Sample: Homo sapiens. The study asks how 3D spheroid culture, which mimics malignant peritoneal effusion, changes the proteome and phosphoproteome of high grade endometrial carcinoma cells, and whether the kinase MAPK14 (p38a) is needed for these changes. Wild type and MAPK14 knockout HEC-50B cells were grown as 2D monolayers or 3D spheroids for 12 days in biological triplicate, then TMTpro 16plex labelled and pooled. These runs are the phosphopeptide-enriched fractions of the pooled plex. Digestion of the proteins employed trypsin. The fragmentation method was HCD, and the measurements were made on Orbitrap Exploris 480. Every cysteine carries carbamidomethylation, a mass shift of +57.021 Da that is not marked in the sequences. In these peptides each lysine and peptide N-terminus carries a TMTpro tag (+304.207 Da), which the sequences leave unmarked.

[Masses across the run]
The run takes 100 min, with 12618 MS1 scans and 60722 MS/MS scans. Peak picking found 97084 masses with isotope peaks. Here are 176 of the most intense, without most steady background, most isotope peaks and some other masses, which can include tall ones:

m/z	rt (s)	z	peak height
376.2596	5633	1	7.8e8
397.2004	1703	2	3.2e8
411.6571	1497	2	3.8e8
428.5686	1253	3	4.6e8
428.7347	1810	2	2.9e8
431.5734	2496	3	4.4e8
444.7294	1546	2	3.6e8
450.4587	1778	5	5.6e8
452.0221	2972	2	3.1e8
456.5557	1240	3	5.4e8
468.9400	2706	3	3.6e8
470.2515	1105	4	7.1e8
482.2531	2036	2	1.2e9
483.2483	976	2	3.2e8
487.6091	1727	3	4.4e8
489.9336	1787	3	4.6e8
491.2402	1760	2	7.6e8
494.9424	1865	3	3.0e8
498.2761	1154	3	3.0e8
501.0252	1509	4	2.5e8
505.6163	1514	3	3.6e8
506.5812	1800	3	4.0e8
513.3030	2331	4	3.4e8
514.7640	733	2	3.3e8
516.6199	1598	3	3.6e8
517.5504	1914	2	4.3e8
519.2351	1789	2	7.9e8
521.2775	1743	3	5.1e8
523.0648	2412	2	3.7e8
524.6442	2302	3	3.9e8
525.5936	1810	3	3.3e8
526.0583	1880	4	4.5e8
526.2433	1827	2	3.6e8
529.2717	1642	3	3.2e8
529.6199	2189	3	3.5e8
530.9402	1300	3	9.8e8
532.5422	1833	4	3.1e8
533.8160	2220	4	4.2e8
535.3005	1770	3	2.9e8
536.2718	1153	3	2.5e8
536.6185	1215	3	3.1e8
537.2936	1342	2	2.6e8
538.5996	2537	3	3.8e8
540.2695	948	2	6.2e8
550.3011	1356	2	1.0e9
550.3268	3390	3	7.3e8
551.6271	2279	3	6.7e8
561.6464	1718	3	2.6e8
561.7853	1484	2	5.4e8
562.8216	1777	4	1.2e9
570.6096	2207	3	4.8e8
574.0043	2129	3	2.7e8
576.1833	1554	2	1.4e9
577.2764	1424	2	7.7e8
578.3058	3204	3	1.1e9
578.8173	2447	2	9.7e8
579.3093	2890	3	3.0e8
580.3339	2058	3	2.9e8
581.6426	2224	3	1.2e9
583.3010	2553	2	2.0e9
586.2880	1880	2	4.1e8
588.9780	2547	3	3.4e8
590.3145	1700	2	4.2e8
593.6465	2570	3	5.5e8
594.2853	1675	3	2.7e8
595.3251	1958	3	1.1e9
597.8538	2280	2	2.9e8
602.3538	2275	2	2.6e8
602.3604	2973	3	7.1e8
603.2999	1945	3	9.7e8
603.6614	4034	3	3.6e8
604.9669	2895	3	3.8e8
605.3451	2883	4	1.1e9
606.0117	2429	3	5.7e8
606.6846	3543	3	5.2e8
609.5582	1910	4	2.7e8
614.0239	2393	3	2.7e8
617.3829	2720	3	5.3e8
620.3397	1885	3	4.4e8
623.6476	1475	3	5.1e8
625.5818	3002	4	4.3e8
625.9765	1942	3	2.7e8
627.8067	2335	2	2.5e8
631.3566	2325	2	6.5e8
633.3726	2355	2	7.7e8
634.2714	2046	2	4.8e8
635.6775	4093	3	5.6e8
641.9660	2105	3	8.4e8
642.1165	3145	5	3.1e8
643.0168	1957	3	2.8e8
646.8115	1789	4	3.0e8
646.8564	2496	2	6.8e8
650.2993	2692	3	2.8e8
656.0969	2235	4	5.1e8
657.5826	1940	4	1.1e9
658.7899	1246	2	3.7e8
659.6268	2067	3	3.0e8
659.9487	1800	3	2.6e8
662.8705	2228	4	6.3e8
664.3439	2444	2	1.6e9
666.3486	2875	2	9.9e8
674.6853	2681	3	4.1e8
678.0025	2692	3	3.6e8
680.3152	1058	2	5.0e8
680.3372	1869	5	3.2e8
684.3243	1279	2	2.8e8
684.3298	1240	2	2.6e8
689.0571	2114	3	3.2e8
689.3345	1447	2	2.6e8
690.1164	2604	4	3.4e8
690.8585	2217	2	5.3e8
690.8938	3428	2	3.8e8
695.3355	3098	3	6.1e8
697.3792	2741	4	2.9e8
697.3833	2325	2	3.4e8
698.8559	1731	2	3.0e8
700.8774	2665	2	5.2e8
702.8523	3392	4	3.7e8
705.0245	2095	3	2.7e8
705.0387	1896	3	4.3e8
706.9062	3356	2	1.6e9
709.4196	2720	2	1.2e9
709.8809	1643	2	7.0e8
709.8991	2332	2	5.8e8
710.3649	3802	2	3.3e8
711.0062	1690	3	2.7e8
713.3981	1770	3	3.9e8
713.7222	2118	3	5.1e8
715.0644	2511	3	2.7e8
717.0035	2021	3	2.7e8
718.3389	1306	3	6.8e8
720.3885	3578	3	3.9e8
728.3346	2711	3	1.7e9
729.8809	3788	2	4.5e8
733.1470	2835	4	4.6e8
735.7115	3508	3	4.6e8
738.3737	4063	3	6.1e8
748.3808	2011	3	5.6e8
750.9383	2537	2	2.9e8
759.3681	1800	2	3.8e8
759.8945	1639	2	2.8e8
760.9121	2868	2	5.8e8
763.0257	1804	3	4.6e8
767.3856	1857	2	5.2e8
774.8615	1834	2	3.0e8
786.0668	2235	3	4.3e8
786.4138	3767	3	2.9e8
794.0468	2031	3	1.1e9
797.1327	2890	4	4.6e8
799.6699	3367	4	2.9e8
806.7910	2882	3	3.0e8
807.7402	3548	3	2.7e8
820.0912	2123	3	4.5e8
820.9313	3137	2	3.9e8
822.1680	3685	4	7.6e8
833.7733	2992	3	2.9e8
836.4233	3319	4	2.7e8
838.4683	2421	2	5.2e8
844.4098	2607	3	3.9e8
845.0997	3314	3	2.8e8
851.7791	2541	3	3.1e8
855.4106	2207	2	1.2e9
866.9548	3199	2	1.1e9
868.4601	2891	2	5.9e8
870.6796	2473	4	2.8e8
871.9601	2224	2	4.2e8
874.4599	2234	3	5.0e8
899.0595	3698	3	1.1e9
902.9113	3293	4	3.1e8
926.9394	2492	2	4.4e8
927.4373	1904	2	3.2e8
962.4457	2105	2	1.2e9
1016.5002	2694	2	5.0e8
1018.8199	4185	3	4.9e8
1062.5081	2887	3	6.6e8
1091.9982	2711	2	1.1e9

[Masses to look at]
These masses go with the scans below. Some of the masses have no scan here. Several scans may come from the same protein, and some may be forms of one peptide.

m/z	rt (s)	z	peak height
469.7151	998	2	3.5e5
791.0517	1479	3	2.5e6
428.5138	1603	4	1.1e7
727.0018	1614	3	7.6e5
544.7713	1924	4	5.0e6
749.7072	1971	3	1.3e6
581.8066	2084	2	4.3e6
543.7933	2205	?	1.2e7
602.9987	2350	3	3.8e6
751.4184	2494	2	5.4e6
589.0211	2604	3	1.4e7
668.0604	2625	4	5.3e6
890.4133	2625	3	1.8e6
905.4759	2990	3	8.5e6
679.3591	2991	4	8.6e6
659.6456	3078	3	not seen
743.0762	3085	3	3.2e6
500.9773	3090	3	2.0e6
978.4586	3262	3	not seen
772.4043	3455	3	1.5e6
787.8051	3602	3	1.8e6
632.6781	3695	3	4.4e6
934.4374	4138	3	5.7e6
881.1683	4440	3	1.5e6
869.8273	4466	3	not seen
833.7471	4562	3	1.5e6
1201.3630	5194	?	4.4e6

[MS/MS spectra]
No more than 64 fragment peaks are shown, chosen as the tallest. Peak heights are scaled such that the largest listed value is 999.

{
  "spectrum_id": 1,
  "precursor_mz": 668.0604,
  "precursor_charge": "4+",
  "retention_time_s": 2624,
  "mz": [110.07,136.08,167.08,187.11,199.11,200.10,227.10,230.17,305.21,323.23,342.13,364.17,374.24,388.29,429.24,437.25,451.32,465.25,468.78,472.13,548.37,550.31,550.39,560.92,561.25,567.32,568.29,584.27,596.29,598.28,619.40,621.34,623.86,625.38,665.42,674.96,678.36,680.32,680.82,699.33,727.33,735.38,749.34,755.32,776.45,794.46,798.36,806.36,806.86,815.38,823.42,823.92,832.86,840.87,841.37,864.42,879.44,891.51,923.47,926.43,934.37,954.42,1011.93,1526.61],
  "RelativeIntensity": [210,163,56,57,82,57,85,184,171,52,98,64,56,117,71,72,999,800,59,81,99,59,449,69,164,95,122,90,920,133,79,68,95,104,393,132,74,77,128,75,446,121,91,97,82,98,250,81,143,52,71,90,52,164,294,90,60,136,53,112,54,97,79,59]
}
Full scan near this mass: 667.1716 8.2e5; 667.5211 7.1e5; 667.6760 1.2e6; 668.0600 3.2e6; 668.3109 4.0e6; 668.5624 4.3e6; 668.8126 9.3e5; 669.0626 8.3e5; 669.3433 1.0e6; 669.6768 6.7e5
Shortlist:
#1 CMMAQYNRHDS(ph)PEDVK | 0.99
From: Stress-induced-phosphoprotein 1 (STIP1, P31948)
Assigned peaks: 110.07 [imm(H)] | 136.08 [imm(Y)] | 199.11 [int PE-CO] | 200.10 [int AQ] | 227.10 [int PE] | 305.21 [whole tag] | 342.13 [int PED] | 437.25 [a1] | 451.32 [y1] | 465.25 [b1] | 550.39 [y2] | 568.29 [a2] | 596.29 [b2] | 665.42 [y3] | 680.32 [b8 2+] | 699.33 [a3] | 727.33 [b3] | 776.45 [y4-H2O] | 794.46 [y4] | 798.36 [b4] | 806.36 [b10 2+] | 806.86 [b10 2+ 13C] | 823.42 [y11-H3PO4 2+] | 823.92 [y11-H3PO4 2+ 13C] | 840.87 [b11-H3PO4 2+] | 841.37 [b11-H3PO4 2+ 13C] | 891.51 [y5] | 926.43 [b5]

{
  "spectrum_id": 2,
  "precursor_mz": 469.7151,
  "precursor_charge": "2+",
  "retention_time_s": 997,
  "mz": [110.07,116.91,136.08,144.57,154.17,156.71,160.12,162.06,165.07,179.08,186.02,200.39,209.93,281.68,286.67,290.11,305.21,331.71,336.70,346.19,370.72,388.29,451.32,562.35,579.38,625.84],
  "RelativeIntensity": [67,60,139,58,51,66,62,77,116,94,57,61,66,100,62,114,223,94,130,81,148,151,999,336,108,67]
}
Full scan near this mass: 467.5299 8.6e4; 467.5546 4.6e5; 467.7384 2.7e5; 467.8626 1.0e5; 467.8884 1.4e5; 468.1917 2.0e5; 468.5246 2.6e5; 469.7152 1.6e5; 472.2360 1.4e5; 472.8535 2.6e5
Shortlist: no peptide assigned

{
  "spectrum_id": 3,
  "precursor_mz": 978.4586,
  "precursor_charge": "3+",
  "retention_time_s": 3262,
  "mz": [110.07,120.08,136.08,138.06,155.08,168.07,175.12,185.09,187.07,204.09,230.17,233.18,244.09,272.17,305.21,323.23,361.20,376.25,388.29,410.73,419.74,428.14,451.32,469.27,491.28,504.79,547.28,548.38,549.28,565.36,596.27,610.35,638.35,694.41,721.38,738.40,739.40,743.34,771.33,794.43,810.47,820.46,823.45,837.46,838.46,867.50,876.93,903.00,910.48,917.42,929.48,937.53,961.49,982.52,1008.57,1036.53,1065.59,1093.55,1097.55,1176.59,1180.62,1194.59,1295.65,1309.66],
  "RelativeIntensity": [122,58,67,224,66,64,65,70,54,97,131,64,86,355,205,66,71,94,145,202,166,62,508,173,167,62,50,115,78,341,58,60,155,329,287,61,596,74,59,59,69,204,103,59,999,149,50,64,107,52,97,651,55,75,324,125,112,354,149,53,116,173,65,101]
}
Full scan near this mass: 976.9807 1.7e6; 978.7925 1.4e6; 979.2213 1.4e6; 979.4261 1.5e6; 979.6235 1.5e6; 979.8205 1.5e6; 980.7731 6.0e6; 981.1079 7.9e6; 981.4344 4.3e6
Shortlist:
#1 ADFTVVAGDEGSSTTGGS(ph)SEENK | 0.90
#2 ADFTVVAGDEGSSTTGGSS(ph)EENK | 0.05
From: DNA ligase 3 (LIG3, P49916)
Assigned peaks (best match): 120.08 [imm(F)] | 187.07 [int EG] | 244.09 [int EN] | 305.21 [whole tag] | 376.25 [b1] | 451.32 [y1] | 491.28 [b2] | 547.28 [y8-H3PO4 2+] | 565.36 [y2] | 596.27 [y8 2+] | 610.35 [a3] | 638.35 [b3] | 694.41 [y3] | 721.38 [b4-H2O] | 739.40 [b4] | 810.47 [a5] | 820.46 [b5-H2O] | 823.45 [y4] | 838.46 [b5] | 910.48 [y5] | 937.53 [b6] | 1008.57 [b7] | 1036.53 [y7-H3PO4] | 1065.59 [b8] | 1093.55 [y8-H3PO4] | 1180.62 [b9] | 1194.59 [y9-H3PO4] | 1295.65 [y10-H3PO4] | 1309.66 [b10]

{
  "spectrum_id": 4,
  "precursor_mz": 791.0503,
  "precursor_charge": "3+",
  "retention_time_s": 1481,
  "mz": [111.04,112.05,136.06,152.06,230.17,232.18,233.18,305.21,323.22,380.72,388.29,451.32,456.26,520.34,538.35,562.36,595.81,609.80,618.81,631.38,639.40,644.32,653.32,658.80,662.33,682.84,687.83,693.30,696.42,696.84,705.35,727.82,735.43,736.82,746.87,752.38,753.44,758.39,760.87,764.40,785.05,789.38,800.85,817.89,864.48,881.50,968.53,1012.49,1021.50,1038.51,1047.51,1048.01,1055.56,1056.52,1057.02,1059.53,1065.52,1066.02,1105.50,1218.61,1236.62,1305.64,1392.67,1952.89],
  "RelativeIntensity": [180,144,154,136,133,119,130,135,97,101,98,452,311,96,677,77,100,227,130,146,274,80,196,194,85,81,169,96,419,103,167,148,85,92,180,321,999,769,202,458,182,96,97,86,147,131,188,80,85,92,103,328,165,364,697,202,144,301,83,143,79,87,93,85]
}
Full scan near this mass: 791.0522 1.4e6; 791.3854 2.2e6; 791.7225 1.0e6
Shortlist:
#1 TRS(ph)EGGGTGESSQGGTSK | 0.90
From: Speckle targeted PIP5K1A-regulated poly(A) polymerase (TUT1, Q9H6E5)
Assigned peaks: 305.21 [whole tag] | 380.72 [b4-H3PO4 2+] | 451.32 [y1] | 520.34 [y2-H2O] | 538.35 [y2] | 562.36 [b2] | 609.80 [b10-H3PO4 2+] | 631.38 [b3-H3PO4] | 639.40 [y3] | 653.32 [b11-H3PO4 2+] | 658.80 [b10 2+] | 693.30 [b11-H2O 2+] | 696.42 [y4] | 696.84 [b12-H3PO4 2+] | 735.43 [y5-H2O] | 736.82 [b12-H2O 2+] | 753.44 [y5] | 758.39 [precursor-H3PO4 3+] | 760.87 [b13-H3PO4 2+] | 785.05 [precursor-H2O 3+] | 789.38 [b14-H3PO4 2+] | 800.85 [b13-H2O 2+] | 817.89 [b15-H3PO4 2+] | 864.48 [y6-NH3] | 881.50 [y6] | 968.53 [y7] | 1055.56 [y8] | 1218.61 [b10-H3PO4] | 1305.64 [b11-H3PO4] | 1392.67 [b12-H3PO4]

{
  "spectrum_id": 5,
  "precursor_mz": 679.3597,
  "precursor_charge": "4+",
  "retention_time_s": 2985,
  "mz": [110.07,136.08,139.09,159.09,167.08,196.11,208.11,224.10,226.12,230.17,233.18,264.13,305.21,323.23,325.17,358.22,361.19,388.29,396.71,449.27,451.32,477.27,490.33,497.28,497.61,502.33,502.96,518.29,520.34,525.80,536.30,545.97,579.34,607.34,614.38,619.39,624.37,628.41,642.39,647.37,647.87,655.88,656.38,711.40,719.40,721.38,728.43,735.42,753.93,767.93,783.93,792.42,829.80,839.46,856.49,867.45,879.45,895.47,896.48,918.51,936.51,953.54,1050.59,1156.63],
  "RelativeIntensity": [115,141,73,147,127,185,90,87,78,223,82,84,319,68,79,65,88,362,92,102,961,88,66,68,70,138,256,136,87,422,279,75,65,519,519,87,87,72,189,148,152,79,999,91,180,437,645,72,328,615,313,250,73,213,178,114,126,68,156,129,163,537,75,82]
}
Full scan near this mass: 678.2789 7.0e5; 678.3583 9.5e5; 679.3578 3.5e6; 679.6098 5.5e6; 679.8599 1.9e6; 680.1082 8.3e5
Shortlist:
#1 GSSANASKWS(ph)PPQNYK | 0.98
From: Abscission/NoCut checkpoint regulator (ZFYVE19, Q96K21)
Assigned peaks: 136.08 [imm(Y)] | 159.09 [imm(W)] | 226.12 [int PQ] | 305.21 [whole tag] | 449.27 [b2] | 451.32 [y1] | 477.27 [y5 2+] | 502.33 [int SK-H2O] | 518.29 [b3-H2O] | 520.34 [int SK] | 525.80 [y6 2+] | 536.30 [b3] | 579.34 [a4] | 607.34 [b4] | 614.38 [y2] | 619.39 [int KW] | 647.37 [b8-H2O 2+] | 647.87 [b8-NH3 2+] | 656.38 [b8 2+] | 711.40 [y3-NH3] | 721.38 [b5] | 728.43 [y3] | 783.93 [b10-H3PO4 2+] | 792.42 [b6] | 839.46 [y4-NH3] | 856.49 [y4] | 879.45 [b7] | 936.51 [y5-NH3] | 953.54 [y5] | 1050.59 [y6]

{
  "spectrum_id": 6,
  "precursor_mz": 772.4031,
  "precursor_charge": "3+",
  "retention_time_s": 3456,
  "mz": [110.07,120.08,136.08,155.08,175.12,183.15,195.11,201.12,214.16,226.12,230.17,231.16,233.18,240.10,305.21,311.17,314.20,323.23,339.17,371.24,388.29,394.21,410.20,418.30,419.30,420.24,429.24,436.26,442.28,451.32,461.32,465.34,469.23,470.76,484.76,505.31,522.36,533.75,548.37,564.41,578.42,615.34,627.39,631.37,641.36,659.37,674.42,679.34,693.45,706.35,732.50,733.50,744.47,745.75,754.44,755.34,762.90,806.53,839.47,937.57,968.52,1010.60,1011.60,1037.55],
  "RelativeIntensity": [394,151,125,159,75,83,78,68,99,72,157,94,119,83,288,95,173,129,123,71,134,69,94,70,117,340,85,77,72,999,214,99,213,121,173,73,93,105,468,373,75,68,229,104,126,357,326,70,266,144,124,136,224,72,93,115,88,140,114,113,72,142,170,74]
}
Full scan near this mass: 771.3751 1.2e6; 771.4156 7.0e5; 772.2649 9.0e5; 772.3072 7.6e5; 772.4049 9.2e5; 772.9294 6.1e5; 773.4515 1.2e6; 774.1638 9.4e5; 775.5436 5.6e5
Shortlist:
#1 RPS(ph)PDEPMTNLELK | 0.99
From: Cysteine and histidine-rich domain-containing protein 1 (CHORDC1, Q9UHD1)
Assigned peaks: 231.16 [b1 2+] | 305.21 [whole tag] | 314.20 [b3-H3PO4 2+] | 420.24 [b5-H3PO4 2+] | 451.32 [y1] | 461.32 [b1] | 469.23 [b5 2+] | 484.76 [b6-H3PO4 2+] | 533.75 [b6 2+] | 564.41 [y2] | 627.39 [b3-H3PO4] | 693.45 [y3] | 706.35 [b10-H3PO4 2+] | 755.34 [b10 2+] | 762.90 [b11-H3PO4 2+] | 806.53 [y4] | 839.47 [b5-H3PO4] | 968.52 [b6-H3PO4]

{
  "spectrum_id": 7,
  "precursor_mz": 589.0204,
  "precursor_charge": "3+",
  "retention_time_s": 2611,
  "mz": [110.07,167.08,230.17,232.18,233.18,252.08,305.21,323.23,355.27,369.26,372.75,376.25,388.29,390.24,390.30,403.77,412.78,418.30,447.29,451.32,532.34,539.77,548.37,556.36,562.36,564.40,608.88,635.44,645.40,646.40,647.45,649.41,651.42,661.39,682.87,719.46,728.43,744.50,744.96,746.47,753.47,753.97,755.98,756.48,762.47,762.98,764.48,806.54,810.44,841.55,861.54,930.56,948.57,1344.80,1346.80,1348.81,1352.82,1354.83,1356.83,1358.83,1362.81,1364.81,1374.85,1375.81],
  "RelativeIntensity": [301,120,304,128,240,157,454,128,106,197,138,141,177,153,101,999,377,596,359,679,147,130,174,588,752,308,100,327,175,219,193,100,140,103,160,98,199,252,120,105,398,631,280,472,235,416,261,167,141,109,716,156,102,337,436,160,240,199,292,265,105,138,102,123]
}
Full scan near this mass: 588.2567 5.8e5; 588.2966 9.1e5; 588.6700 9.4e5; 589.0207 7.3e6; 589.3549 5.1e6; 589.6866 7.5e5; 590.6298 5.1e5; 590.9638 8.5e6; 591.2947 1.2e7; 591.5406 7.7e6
Shortlist:
#1 KS(ph)PEALK | 0.99
From: Histone acetyltransferase KAT6A (KAT6A, Q92794)
Assigned peaks: 305.21 [whole tag] | 369.26 [b1 2+] | 403.77 [b2-H3PO4 2+] | 451.32 [y1] | 556.36 [precursor-H3PO4 3+] | 564.40 [y2] | 608.88 [b6-H3PO4 2+] | 635.44 [y3] | 746.47 [y4-H2O] | 764.48 [y4] | 806.54 [b2-H3PO4] | 861.54 [y5] | 930.56 [y6-H3PO4]

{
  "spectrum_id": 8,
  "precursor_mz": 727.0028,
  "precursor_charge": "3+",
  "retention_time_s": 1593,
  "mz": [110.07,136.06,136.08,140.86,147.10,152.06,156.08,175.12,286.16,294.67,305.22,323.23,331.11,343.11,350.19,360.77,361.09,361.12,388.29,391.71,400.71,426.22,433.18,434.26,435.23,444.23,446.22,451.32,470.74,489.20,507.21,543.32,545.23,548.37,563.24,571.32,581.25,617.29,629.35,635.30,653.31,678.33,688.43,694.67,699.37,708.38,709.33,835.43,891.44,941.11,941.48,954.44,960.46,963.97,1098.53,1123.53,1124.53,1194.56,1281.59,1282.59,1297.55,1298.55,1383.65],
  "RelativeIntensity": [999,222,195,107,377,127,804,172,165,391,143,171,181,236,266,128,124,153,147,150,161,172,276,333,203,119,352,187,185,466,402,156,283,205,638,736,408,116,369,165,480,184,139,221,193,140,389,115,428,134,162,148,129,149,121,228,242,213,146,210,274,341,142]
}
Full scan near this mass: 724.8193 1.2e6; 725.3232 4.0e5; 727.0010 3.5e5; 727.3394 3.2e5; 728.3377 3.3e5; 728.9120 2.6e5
Shortlist:
#1 EHQTSAYS(ph)PPRAGQEH | 0.98
From: Abscission/NoCut checkpoint regulator (ZFYVE19, Q96K21)
Assigned peaks: 110.07 [imm(H)] | 136.08 [imm(Y)] | 156.08 [y1] | 286.16 [b2 2+] | 305.22 [whole tag] | 350.19 [b3 2+] | 391.71 [b4-H2O 2+] | 400.71 [b4 2+] | 434.26 [b1] | 435.23 [b5-H2O 2+] | 444.23 [b5 2+] | 446.22 [y8 2+] | 470.74 [b6-H2O 2+] | 543.32 [a2] | 571.32 [b2] | 699.37 [b3] | 891.44 [y8] | 960.46 [y9-H3PO4] | 1123.53 [y10-H3PO4] | 1124.53 [y10-H3PO4 13C] | 1194.56 [y11-H3PO4] | 1281.59 [y12-H3PO4] | 1282.59 [y12-H3PO4 13C]

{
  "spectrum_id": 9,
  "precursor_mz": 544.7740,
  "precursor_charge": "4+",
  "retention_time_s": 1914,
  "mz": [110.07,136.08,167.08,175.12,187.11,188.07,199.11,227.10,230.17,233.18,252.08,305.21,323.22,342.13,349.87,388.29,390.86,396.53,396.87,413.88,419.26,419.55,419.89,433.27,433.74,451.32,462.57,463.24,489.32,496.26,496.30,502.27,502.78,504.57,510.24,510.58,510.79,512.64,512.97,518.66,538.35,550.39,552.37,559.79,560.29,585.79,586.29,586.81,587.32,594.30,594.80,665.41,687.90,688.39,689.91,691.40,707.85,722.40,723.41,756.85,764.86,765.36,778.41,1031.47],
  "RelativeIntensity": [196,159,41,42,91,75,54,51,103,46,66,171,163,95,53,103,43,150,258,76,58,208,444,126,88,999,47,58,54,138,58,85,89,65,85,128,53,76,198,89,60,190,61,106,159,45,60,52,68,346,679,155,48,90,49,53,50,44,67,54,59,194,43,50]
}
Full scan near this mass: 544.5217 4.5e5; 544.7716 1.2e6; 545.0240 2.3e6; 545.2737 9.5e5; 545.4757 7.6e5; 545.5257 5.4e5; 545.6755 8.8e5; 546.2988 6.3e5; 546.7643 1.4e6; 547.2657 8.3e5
Against scan 1, this peptide measures about 493.15 Da lighter. The peaks in common include scan 1's y1, y2 and y3. Shifted by that mass, divided by the ion's charge: that scan's b5 to 433.27 (b1 here), b8 2+ to 433.74 (b4 2+ here), b10 2+ to 559.79 (b6 2+ here).
Shortlist:
#1 QYNRHDS(ph)PEDVK | 0.99
From: Stress-induced-phosphoprotein 1 (STIP1, P31948)
Assigned peaks: 110.07 [imm(H)] | 136.08 [imm(Y)] | 305.21 [whole tag] | 342.13 [int PED] | 433.27 [b1] | 433.74 [b4 2+] | 451.32 [y1] | 502.27 [b5 2+] | 502.78 [b5 2+ 13C] | 550.39 [y2] | 559.79 [b6 2+] | 594.30 [b7-H3PO4 2+] | 665.41 [y3] | 764.86 [b10-H3PO4 2+]

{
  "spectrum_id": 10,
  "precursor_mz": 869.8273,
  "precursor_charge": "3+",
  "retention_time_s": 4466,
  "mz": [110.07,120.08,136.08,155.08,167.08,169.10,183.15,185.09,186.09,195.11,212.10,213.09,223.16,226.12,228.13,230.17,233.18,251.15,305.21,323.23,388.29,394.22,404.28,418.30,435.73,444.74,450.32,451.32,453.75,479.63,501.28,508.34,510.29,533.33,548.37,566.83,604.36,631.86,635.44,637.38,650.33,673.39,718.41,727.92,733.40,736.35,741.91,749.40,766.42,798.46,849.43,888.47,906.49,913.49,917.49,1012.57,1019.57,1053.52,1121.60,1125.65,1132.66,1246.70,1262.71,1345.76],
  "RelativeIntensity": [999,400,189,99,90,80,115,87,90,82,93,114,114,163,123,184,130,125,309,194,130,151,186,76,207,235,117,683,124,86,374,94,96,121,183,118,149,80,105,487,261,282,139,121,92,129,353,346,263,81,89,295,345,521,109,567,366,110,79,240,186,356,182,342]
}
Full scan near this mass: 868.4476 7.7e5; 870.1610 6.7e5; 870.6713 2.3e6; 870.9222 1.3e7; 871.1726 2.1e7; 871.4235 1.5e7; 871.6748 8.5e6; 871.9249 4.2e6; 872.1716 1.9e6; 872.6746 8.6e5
Shortlist:
#1 VEANSTLLNVHIVFEGEK | 0.99
From: Cysteine and histidine-rich domain-containing protein 1 (CHORDC1, Q9UHD1)
Assigned peaks: 110.07 [imm(H)] | 120.08 [imm(F)] | 186.09 [int AN] | 223.16 [int HI-CO] | 228.13 [int LN] | 251.15 [int HI] | 305.21 [whole tag] | 404.28 [b1] | 451.32 [y1] | 533.33 [b2] | 604.36 [b3] | 631.86 [y8 2+] | 637.38 [y3] | 718.41 [b4] | 733.40 [b11-NH3 2+] | 741.91 [b11 2+] | 749.40 [y4-NH3] | 766.42 [y4] | 798.46 [b12 2+] | 888.47 [b6-H2O] | 906.49 [b6] | 913.49 [y5] | 1012.57 [y6] | 1019.57 [b7] | 1125.65 [y7] | 1132.66 [b8] | 1246.70 [b9] | 1262.71 [y8] | 1345.76 [b10]

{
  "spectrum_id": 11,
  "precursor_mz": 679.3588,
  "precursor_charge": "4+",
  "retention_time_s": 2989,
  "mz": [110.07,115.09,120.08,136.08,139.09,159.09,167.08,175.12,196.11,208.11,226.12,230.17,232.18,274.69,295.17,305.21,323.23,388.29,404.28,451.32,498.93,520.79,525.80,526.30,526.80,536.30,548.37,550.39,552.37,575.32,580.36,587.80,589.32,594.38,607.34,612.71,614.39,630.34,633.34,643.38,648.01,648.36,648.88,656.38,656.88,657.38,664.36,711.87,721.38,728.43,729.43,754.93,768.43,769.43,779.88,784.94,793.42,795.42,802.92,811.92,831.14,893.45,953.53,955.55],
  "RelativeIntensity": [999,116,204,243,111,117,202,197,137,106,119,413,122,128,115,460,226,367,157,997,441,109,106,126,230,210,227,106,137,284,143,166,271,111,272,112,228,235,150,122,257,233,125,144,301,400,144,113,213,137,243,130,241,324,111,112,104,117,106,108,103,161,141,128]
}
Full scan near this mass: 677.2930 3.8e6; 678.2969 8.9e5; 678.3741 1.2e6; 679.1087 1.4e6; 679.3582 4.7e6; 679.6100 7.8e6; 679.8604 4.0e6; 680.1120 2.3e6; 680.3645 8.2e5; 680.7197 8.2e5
Same precursor as scan 5 and at about the same time. Shared peaks include scan 5's b4, b5, b8 2+, y1, y2, y3, y5 and y6 2+.
Shortlist:
#1 GSSANASKWS(ph)PPQNYK | 0.90
#2 GSSANAS(ph)KWSPPQNYK | 0.05
From: Abscission/NoCut checkpoint regulator (ZFYVE19, Q96K21)
Assigned peaks (best match): 136.08 [imm(Y)] | 159.09 [imm(W)] | 305.21 [whole tag] | 451.32 [y1] | 525.80 [y6 2+] | 526.30 [y6 2+ 13C] | 536.30 [b3] | 607.34 [b4] | 614.39 [y2] | 656.38 [b8 2+] | 721.38 [b5] | 728.43 [y3] | 953.53 [y5]

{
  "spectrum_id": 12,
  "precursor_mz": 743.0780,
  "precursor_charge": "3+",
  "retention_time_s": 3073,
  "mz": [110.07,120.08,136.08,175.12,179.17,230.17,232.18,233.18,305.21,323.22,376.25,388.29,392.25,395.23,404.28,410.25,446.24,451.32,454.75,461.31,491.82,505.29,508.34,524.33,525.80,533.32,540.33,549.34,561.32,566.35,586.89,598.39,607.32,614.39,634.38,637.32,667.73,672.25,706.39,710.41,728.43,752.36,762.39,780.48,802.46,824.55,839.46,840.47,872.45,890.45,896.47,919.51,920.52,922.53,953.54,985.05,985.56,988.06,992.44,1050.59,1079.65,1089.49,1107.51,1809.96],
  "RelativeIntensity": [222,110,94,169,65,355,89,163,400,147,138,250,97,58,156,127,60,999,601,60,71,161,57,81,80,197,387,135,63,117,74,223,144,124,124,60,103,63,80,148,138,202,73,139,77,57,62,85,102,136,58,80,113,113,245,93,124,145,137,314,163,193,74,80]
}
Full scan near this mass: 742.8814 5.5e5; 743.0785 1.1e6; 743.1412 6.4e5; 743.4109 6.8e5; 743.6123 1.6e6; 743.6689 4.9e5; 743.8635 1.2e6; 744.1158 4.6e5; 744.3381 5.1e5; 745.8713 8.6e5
Compared with scan 11, the neutral mass is about 487.19 Da lighter. The peaks in common include that scan's y1, y2, y3, y5 and y6 2+.
Shortlist:
#1 SKWS(ph)PPQNYK | 0.99
From: Abscission/NoCut checkpoint regulator (ZFYVE19, Q96K21)
Assigned peaks: 136.08 [imm(Y)] | 305.21 [whole tag] | 392.25 [b1] | 451.32 [y1] | 525.80 [y6 2+] | 540.33 [b4-H3PO4 2+] | 614.39 [y2] | 710.41 [precursor-H3PO4 3+] | 728.43 [y3] | 824.55 [b2] | 839.46 [y4-NH3] | 953.54 [y5] | 1050.59 [y6] | 1079.65 [b4-H3PO4]

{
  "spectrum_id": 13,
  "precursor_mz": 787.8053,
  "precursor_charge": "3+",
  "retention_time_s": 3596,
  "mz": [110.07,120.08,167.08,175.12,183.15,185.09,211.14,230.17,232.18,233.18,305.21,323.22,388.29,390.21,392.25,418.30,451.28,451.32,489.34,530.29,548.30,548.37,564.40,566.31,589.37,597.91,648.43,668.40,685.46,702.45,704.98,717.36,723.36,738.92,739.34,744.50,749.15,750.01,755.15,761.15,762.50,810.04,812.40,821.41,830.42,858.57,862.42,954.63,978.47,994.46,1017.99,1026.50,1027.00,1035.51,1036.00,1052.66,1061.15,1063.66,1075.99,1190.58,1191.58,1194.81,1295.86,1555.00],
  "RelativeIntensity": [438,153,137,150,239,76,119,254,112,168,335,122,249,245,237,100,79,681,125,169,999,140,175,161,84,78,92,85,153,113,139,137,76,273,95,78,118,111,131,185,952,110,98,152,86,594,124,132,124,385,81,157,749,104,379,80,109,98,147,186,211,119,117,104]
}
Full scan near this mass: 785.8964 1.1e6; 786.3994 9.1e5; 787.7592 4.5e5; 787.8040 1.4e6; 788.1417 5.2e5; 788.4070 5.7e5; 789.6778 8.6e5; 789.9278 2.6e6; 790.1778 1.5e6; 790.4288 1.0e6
Shortlist:
#1 SSS(ph)PPILTKPTLK | 0.85
#2 SS(ph)SPPILTKPTLK | 0.15
From: Histone acetyltransferase KAT6A (KAT6A, Q92794)
Assigned peaks (best match): 305.21 [whole tag] | 392.25 [b1] | 451.28 [a2] | 451.32 [y1] | 548.30 [b3-H3PO4] | 564.40 [y2] | 597.91 [y5 2+] | 648.43 [y6 2+] | 704.98 [y7 2+] | 744.50 [y4-H2O] | 755.15 [precursor-H3PO4 3+] | 762.50 [y4] | 810.04 [y9 2+] | 858.57 [y10 2+] | 954.63 [int PPILTK] | 1194.81 [y5] | 1295.86 [y6]

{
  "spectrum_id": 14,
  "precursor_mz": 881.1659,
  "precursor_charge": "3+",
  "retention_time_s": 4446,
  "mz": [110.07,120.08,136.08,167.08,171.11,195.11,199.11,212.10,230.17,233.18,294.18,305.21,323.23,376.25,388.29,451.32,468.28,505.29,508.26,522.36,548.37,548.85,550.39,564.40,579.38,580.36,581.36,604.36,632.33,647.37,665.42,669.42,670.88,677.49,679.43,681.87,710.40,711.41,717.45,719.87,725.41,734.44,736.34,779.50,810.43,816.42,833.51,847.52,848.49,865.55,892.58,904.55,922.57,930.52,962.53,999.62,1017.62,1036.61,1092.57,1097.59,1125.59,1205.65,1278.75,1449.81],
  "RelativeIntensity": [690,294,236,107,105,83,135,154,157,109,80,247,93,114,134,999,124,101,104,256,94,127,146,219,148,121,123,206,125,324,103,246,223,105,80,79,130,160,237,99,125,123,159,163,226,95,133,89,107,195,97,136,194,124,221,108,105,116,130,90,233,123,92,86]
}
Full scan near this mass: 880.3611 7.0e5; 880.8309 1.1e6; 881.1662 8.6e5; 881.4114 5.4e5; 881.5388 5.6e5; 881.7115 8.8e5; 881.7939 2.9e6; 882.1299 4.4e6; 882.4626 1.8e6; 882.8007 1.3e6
Shortlist:
#1 LGSTAIGIQTSEGVCLAVEK | 0.90
From: Proteasome subunit alpha type-5 (PSMA5, P28066)
Assigned peaks: 305.21 [whole tag] | 451.32 [y1] | 580.36 [y2] | 679.43 [y3] | 734.44 [b5] | 847.52 [b6] | 904.55 [b7] | 999.62 [b8-H2O] | 1017.62 [b8]

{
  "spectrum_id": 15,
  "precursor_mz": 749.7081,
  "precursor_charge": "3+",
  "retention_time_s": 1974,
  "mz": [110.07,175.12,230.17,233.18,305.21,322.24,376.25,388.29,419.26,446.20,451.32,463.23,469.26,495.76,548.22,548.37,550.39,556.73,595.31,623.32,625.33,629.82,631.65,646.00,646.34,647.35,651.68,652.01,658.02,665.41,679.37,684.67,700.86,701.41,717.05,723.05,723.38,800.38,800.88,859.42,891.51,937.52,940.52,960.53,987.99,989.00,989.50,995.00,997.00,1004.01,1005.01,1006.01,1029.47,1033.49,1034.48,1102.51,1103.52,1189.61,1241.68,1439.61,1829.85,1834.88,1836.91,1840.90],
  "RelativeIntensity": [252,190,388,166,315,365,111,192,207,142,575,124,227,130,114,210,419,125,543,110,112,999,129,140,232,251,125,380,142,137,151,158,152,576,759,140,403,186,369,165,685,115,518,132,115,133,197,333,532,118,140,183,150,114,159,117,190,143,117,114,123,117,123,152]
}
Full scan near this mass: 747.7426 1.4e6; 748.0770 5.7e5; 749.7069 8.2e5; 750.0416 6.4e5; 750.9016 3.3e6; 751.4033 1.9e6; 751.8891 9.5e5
Compared with scan 9, the neutral mass is about 71.04 Da heavier. The peaks in common include scan 9's y1, y2 and y3. Shifted by that mass, divided by the ion's charge: that scan's b4 2+ to 469.26 (b5 2+ here), b6 2+ to 595.31 (b7 2+ here).
Shortlist:
#1 AQYNRHDS(ph)PEDVK | 0.99
From: Stress-induced-phosphoprotein 1 (STIP1, P31948)
Assigned peaks: 110.07 [imm(H)] | 305.21 [whole tag] | 376.25 [b1] | 451.32 [y1] | 469.26 [b5 2+] | 550.39 [y2] | 595.31 [b7 2+] | 629.82 [b8-H3PO4 2+] | 665.41 [y3] | 717.05 [precursor-H3PO4 3+] | 800.38 [b11-H3PO4 2+] | 891.51 [y5] | 937.52 [b5] | 960.53 [y6-H3PO4] | 1189.61 [b7]

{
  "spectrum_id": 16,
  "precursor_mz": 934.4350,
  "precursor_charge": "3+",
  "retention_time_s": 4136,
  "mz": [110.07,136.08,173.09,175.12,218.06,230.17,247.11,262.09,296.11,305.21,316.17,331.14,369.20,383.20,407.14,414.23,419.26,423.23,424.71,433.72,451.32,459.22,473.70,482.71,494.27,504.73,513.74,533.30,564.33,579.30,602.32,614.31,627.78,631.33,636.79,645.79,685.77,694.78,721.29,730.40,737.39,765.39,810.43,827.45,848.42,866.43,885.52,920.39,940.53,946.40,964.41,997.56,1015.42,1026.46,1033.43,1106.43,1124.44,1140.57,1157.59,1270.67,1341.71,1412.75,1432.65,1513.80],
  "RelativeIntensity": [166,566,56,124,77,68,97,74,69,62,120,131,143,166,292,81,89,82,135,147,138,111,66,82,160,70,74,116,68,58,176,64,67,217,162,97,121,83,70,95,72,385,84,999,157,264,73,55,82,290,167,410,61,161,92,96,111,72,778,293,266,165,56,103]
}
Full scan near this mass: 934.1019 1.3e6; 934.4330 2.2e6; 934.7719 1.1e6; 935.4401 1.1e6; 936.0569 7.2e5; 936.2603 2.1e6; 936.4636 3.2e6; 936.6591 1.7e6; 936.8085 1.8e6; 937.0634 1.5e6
Shortlist:
#1 NNS(ph)YTCYTAAICGLPVHATFR isolated at M+1 | 0.99
From: Sodium-dependent phosphate transporter 2 (SLC20A2, Q08357)
Assigned peaks: 110.07 [imm(H)] | 136.08 [imm(Y)] | 173.09 [int TA] | 175.12 [y1] | 218.06 [int CG] | 262.09 [int TC] | 305.21 [whole tag] | 316.17 [y5 2+] | 331.14 [int ICG] | 414.23 [y7 2+] | 419.26 [b1] | 423.23 [y3] | 494.27 [y4] | 533.30 [b2] | 579.30 [y10 2+] | 602.32 [b3-H3PO4] | 614.31 [y5-NH3] | 631.33 [y5] | 730.40 [y6] | 765.39 [b4-H3PO4] | 810.43 [y7-NH3] | 827.45 [y7] | 866.43 [b5-H3PO4] | 940.53 [y8] | 946.40 [b5-H2O] | 964.41 [b5] | 997.56 [y9] | 1026.46 [b6-H3PO4] | 1106.43 [b6-H2O] | 1124.44 [b6] | 1140.57 [y10-NH3] | 1157.59 [y10] | 1270.67 [y11] | 1341.71 [y12] | 1412.75 [y13] | 1432.65 [b10-H3PO4] | 1513.80 [y14]

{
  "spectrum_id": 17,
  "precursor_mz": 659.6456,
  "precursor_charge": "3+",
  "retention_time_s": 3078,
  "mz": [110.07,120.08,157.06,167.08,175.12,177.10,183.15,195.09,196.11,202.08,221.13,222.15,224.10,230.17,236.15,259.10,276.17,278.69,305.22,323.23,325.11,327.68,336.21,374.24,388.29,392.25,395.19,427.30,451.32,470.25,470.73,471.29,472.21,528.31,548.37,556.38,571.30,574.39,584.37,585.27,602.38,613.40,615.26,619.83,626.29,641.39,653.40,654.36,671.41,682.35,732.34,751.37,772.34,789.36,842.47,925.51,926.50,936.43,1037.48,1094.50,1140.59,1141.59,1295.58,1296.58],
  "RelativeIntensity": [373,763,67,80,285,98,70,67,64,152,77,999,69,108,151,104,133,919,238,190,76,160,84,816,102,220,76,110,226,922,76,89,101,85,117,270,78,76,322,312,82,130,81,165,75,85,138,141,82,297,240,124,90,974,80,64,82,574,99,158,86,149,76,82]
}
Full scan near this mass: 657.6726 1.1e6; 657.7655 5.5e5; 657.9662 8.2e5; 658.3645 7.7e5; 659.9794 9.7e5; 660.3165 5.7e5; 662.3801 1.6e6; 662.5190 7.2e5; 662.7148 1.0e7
Shortlist:
#1 S(ph)PISNGTFGFDGHTR | 0.99
From: Sodium-dependent phosphate transporter 2 (SLC20A2, Q08357)
Assigned peaks: 110.07 [imm(H)] | 120.08 [imm(F)] | 175.12 [y1] | 195.09 [int GH] | 202.08 [int SN] | 259.10 [int SNG] | 276.17 [y2] | 305.22 [whole tag] | 395.19 [y7 2+] | 470.25 [y4] | 471.29 [b2-H3PO4] | 472.21 [b1] | 584.37 [b3-H3PO4] | 585.27 [y5] | 654.36 [a3] | 671.41 [b4-H3PO4] | 682.35 [b3] | 732.34 [y6] | 751.37 [b4-H2O] | 772.34 [y7-NH3] | 789.36 [y7] | 842.47 [b6-H3PO4] | 936.43 [y8] | 1037.48 [y9] | 1094.50 [y10] | 1295.58 [y12] | 1296.58 [y12 13C]

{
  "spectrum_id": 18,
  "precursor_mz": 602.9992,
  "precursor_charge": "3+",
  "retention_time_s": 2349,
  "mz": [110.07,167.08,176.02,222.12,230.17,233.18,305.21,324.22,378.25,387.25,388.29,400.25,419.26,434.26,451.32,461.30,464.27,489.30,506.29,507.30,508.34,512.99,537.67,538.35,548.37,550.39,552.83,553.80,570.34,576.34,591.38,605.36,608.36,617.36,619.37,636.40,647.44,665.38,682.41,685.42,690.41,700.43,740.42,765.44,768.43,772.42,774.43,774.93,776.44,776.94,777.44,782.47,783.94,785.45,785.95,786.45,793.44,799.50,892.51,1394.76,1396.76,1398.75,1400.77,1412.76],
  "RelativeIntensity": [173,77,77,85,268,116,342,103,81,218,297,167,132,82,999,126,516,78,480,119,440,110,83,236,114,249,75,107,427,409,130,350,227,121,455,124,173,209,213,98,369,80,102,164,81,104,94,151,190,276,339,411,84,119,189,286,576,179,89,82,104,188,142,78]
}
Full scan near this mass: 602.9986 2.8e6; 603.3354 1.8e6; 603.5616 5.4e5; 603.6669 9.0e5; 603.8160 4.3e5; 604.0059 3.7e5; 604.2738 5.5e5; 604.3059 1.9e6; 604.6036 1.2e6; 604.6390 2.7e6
Shortlist:
#1 TTTGQVTS(ph)PVK | 0.80
#2 TTTGQVT(ph)SPVK | 0.15
From: DNA ligase 3 (LIG3, P49916)
Assigned peaks (best match): 305.21 [whole tag] | 324.22 [y3 2+] | 451.32 [y1] | 489.30 [b2-H2O] | 550.39 [y2] | 570.34 [precursor-H3PO4 3+] | 608.36 [b3] | 647.44 [y3] | 665.38 [b4] | 765.44 [a5] | 793.44 [b5] | 892.51 [b6]

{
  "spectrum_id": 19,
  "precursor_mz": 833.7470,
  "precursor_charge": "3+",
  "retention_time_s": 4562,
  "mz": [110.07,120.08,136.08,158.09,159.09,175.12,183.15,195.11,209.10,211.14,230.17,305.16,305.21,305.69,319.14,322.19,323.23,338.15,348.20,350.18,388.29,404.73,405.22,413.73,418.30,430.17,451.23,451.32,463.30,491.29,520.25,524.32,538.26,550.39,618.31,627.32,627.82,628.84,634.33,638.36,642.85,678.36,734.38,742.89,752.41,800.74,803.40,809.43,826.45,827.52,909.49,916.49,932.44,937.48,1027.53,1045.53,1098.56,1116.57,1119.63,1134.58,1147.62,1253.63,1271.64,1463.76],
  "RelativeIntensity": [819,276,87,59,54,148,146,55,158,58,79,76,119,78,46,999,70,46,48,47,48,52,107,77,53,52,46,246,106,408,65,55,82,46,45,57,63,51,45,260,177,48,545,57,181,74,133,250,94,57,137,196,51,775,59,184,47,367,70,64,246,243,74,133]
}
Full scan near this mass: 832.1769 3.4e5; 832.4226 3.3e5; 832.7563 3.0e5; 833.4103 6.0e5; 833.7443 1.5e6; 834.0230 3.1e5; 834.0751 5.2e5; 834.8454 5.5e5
Shortlist:
#1 WFNGQPIHAELS(ph)PVTDFR isolated at M+1 | 0.99
From: Splicing factor U2AF 35 kDa subunit (U2AF1, Q01081)
Assigned peaks: 110.07 [imm(H)] | 120.08 [imm(F)] | 158.09 [y1-NH3] | 159.09 [imm(W)] | 175.12 [y1] | 183.15 [int PI-CO] | 209.10 [int HA] | 211.14 [int PI] | 305.16 [y2-NH3] | 305.21 [whole tag] | 319.14 [int FNG] | 322.19 [y2] | 338.15 [int HAE] | 348.20 [int PIH] | 451.23 [int IHAE] | 463.30 [a1] | 491.29 [b1] | 520.25 [y4-H2O] | 538.26 [y4] | 627.32 [y11-H3PO4 2+] | 627.82 [y11-H3PO4 2+ 13C] | 634.33 [b8-NH3 2+] | 638.36 [b2] | 642.85 [b8 2+] | 678.36 [b9 2+] | 734.38 [y6] | 742.89 [b10 2+] | 752.41 [b3] | 803.40 [y7-H3PO4] | 809.43 [b4] | 909.49 [a5] | 916.49 [y8-H3PO4] | 937.48 [b5] | 1045.53 [y9-H3PO4] | 1116.57 [y10-H3PO4] | 1119.63 [a7] | 1147.62 [b7] | 1253.63 [y11-H3PO4] | 1463.76 [y13-H3PO4]

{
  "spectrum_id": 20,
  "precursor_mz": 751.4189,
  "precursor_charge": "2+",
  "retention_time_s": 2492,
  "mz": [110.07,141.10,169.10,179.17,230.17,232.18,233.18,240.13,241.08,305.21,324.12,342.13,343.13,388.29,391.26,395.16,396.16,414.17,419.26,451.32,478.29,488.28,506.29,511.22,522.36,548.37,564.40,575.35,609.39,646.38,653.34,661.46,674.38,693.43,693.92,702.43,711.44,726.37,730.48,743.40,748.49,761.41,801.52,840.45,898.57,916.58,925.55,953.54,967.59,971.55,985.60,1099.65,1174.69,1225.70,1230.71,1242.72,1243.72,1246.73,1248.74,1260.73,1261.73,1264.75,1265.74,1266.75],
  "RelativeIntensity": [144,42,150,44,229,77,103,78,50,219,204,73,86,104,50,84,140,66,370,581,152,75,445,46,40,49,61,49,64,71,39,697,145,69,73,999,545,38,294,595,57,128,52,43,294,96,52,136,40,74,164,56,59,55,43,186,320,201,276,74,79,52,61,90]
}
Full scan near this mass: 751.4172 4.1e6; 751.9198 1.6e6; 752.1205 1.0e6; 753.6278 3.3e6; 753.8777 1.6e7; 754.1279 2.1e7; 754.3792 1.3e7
Shortlist:
#1 NSPAS(ph)PLK | 0.99
From: A-kinase anchor protein 10, mitochondrial (AKAP10, O43572)
Assigned peaks: 141.10 [int PA-CO] | 169.10 [int PA] | 305.21 [whole tag] | 391.26 [a1] | 419.26 [b1] | 451.32 [y1] | 478.29 [a2] | 488.28 [b2-H2O] | 506.29 [b2] | 564.40 [y2] | 575.35 [a3] | 646.38 [a4] | 661.46 [y3] | 674.38 [b4] | 702.43 [precursor-H3PO4 2+] | 730.48 [y4-H3PO4] | 743.40 [b5-H3PO4] | 801.52 [y5-H3PO4] | 840.45 [b6-H3PO4] | 898.57 [y6-H3PO4] | 953.54 [b7-H3PO4] | 985.60 [y7-H3PO4]

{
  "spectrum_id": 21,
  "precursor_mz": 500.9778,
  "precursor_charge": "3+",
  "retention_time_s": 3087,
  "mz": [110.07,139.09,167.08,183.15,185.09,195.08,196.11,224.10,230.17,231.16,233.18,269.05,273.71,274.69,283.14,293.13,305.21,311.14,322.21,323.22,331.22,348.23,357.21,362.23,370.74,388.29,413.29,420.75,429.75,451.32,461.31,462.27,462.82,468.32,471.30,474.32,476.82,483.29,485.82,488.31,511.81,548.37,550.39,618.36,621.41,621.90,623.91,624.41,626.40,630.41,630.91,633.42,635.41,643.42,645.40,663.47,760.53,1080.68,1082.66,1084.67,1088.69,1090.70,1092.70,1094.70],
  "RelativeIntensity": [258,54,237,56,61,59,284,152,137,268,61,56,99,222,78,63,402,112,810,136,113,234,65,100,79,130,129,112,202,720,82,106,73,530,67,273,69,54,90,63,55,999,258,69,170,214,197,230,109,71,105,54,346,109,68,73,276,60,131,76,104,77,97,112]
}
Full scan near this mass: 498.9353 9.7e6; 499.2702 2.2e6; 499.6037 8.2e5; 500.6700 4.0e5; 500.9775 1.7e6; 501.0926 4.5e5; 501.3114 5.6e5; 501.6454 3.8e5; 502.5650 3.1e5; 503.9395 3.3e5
Shortlist:
#1 RLS(ph)LVPK | 0.55
#2 none of these | 0.45
From: Protein amnionless (AMN, Q9BXJ7), if the peptide is right
Assigned peaks: 231.16 [b1 2+] | 274.69 [y2 2+] | 305.21 [whole tag] | 322.21 [b3-H3PO4 2+] | 451.32 [y1] | 468.32 [precursor-H3PO4 3+] | 476.82 [b6-H3PO4 2+] | 548.37 [y2] | 630.41 [y3-NH3] | 643.42 [b3-H3PO4] | 760.53 [y4]

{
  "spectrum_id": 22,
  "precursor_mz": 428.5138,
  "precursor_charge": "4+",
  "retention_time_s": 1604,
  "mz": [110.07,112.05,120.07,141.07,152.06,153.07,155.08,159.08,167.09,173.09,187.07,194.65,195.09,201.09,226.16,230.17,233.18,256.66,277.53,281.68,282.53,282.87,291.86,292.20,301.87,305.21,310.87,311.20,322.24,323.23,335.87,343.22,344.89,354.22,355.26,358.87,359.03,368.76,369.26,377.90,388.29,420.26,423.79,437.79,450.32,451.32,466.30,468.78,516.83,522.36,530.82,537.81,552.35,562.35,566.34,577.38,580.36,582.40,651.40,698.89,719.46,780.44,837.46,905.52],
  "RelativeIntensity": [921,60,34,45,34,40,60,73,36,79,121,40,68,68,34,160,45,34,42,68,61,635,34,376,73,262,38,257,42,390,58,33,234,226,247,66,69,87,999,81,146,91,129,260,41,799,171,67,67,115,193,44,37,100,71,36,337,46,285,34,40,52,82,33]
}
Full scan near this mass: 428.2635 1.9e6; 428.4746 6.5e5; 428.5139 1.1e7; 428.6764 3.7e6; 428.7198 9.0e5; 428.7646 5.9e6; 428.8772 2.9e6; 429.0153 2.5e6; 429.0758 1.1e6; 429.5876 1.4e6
Shortlist:
#1 KHGEAEK | 0.99
From: Zinc finger CCCH domain-containing protein 15 (ZC3H15, Q8WU90)
Assigned peaks: 110.07 [imm(H)] | 159.08 [int GE-CO] | 167.09 [int HG-CO] | 173.09 [int EA-CO] | 187.07 [int GE] | 195.09 [int HG] | 201.09 [int EA] | 226.16 [y1 2+] | 281.68 [y2-H2O 2+] | 292.20 [b2 3+] | 305.21 [whole tag] | 311.20 [b3 3+] | 354.22 [b4 3+] | 369.26 [b1 2+] | 377.90 [b5 3+] | 437.79 [b2 2+] | 451.32 [y1] | 466.30 [b3 2+] | 530.82 [b4 2+] | 562.35 [y2-H2O] | 566.34 [b5 2+] | 580.36 [y2] | 651.40 [y3] | 780.44 [y4] | 837.46 [y5]

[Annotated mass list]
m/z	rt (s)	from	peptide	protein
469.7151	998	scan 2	no label	-
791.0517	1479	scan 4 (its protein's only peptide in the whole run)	TRS(ph)EGGGTGESSQGGTSK	TUT1 (rests on one peptide)
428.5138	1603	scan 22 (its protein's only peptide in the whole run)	KHGEAEK	ZC3H15 (rests on one peptide)
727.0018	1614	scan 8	EHQTSAYS(ph)PPRAGQEH	ZFYVE19
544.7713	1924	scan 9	QYNRHDS(ph)PEDVK	STIP1
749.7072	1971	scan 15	AQYNRHDS(ph)PEDVK	STIP1
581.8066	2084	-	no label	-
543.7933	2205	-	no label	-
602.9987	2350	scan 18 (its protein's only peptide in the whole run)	TTTGQVTS(ph)PVK (site uncertain)	LIG3 (rests on one peptide)
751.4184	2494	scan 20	NSPAS(ph)PLK	AKAP10
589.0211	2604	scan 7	KS(ph)PEALK	KAT6A
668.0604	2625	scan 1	CMMAQYNRHDS(ph)PEDVK	STIP1
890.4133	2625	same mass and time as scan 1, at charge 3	CMMAQYNRHDS(ph)PEDVK	STIP1
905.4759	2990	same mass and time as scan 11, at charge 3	GSSANASKWS(ph)PPQNYK (site uncertain)	ZFYVE19
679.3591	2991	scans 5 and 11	GSSANASKWS(ph)PPQNYK	ZFYVE19
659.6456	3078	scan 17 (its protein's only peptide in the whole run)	S(ph)PISNGTFGFDGHTR	SLC20A2 (rests on one peptide)
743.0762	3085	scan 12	SKWS(ph)PPQNYK	ZFYVE19
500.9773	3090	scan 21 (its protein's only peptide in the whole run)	RLS(ph)LVPK (uncertain)	AMN, if the peptide is right (rests on one peptide)
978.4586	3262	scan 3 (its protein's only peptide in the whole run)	ADFTVVAGDEGSSTTGGS(ph)SEENK (site uncertain)	LIG3 (rests on one peptide)
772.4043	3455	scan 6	RPS(ph)PDEPMTNLELK	CHORDC1
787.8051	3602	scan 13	SSS(ph)PPILTKPTLK (site uncertain)	KAT6A
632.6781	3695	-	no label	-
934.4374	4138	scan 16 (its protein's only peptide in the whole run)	NNS(ph)YTCYTAAICGLPVHATFR isolated at M+1	SLC20A2 (rests on one peptide)
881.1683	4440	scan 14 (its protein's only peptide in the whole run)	LGSTAIGIQTSEGVCLAVEK	PSMA5 (rests on one peptide)
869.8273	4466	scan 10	VEANSTLLNVHIVFEGEK	CHORDC1
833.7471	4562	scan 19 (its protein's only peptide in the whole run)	WFNGQPIHAELS(ph)PVTDFR isolated at M+1	U2AF1 (rests on one peptide)
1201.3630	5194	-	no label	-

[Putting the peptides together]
- Scans 1, 9 and 15: 3 peptides of Stress-induced-phosphoprotein 1 (STIP1, P31948). These scans cover residues 471-486 of its 543 residues.
- Scans 3 and 18: 2 peptides of DNA ligase 3 (LIG3, P49916). These scans cover residues 203-213 and 836-858 of its 1009 residues.
- Scans 5, 8, 11 and 12: 3 peptides of Abscission/NoCut checkpoint regulator (ZFYVE19, Q96K21). These scans cover residues 135-150 and 456-471 of its 471 residues.
- Scans 6 and 10: 2 peptides of Cysteine and histidine-rich domain-containing protein 1 (CHORDC1, Q9UHD1). These scans cover residues 108-121 and 257-274 of its 332 residues.
- Scans 7 and 13: 2 peptides of Histone acetyltransferase KAT6A (KAT6A, Q92794). These scans cover residues 953-959 and 999-1011 of its 2004 residues.
- Scans 16 and 17: 2 peptides of Sodium-dependent phosphate transporter 2 (SLC20A2, Q08357). These scans cover residues 324-338 and 383-403 of its 652 residues.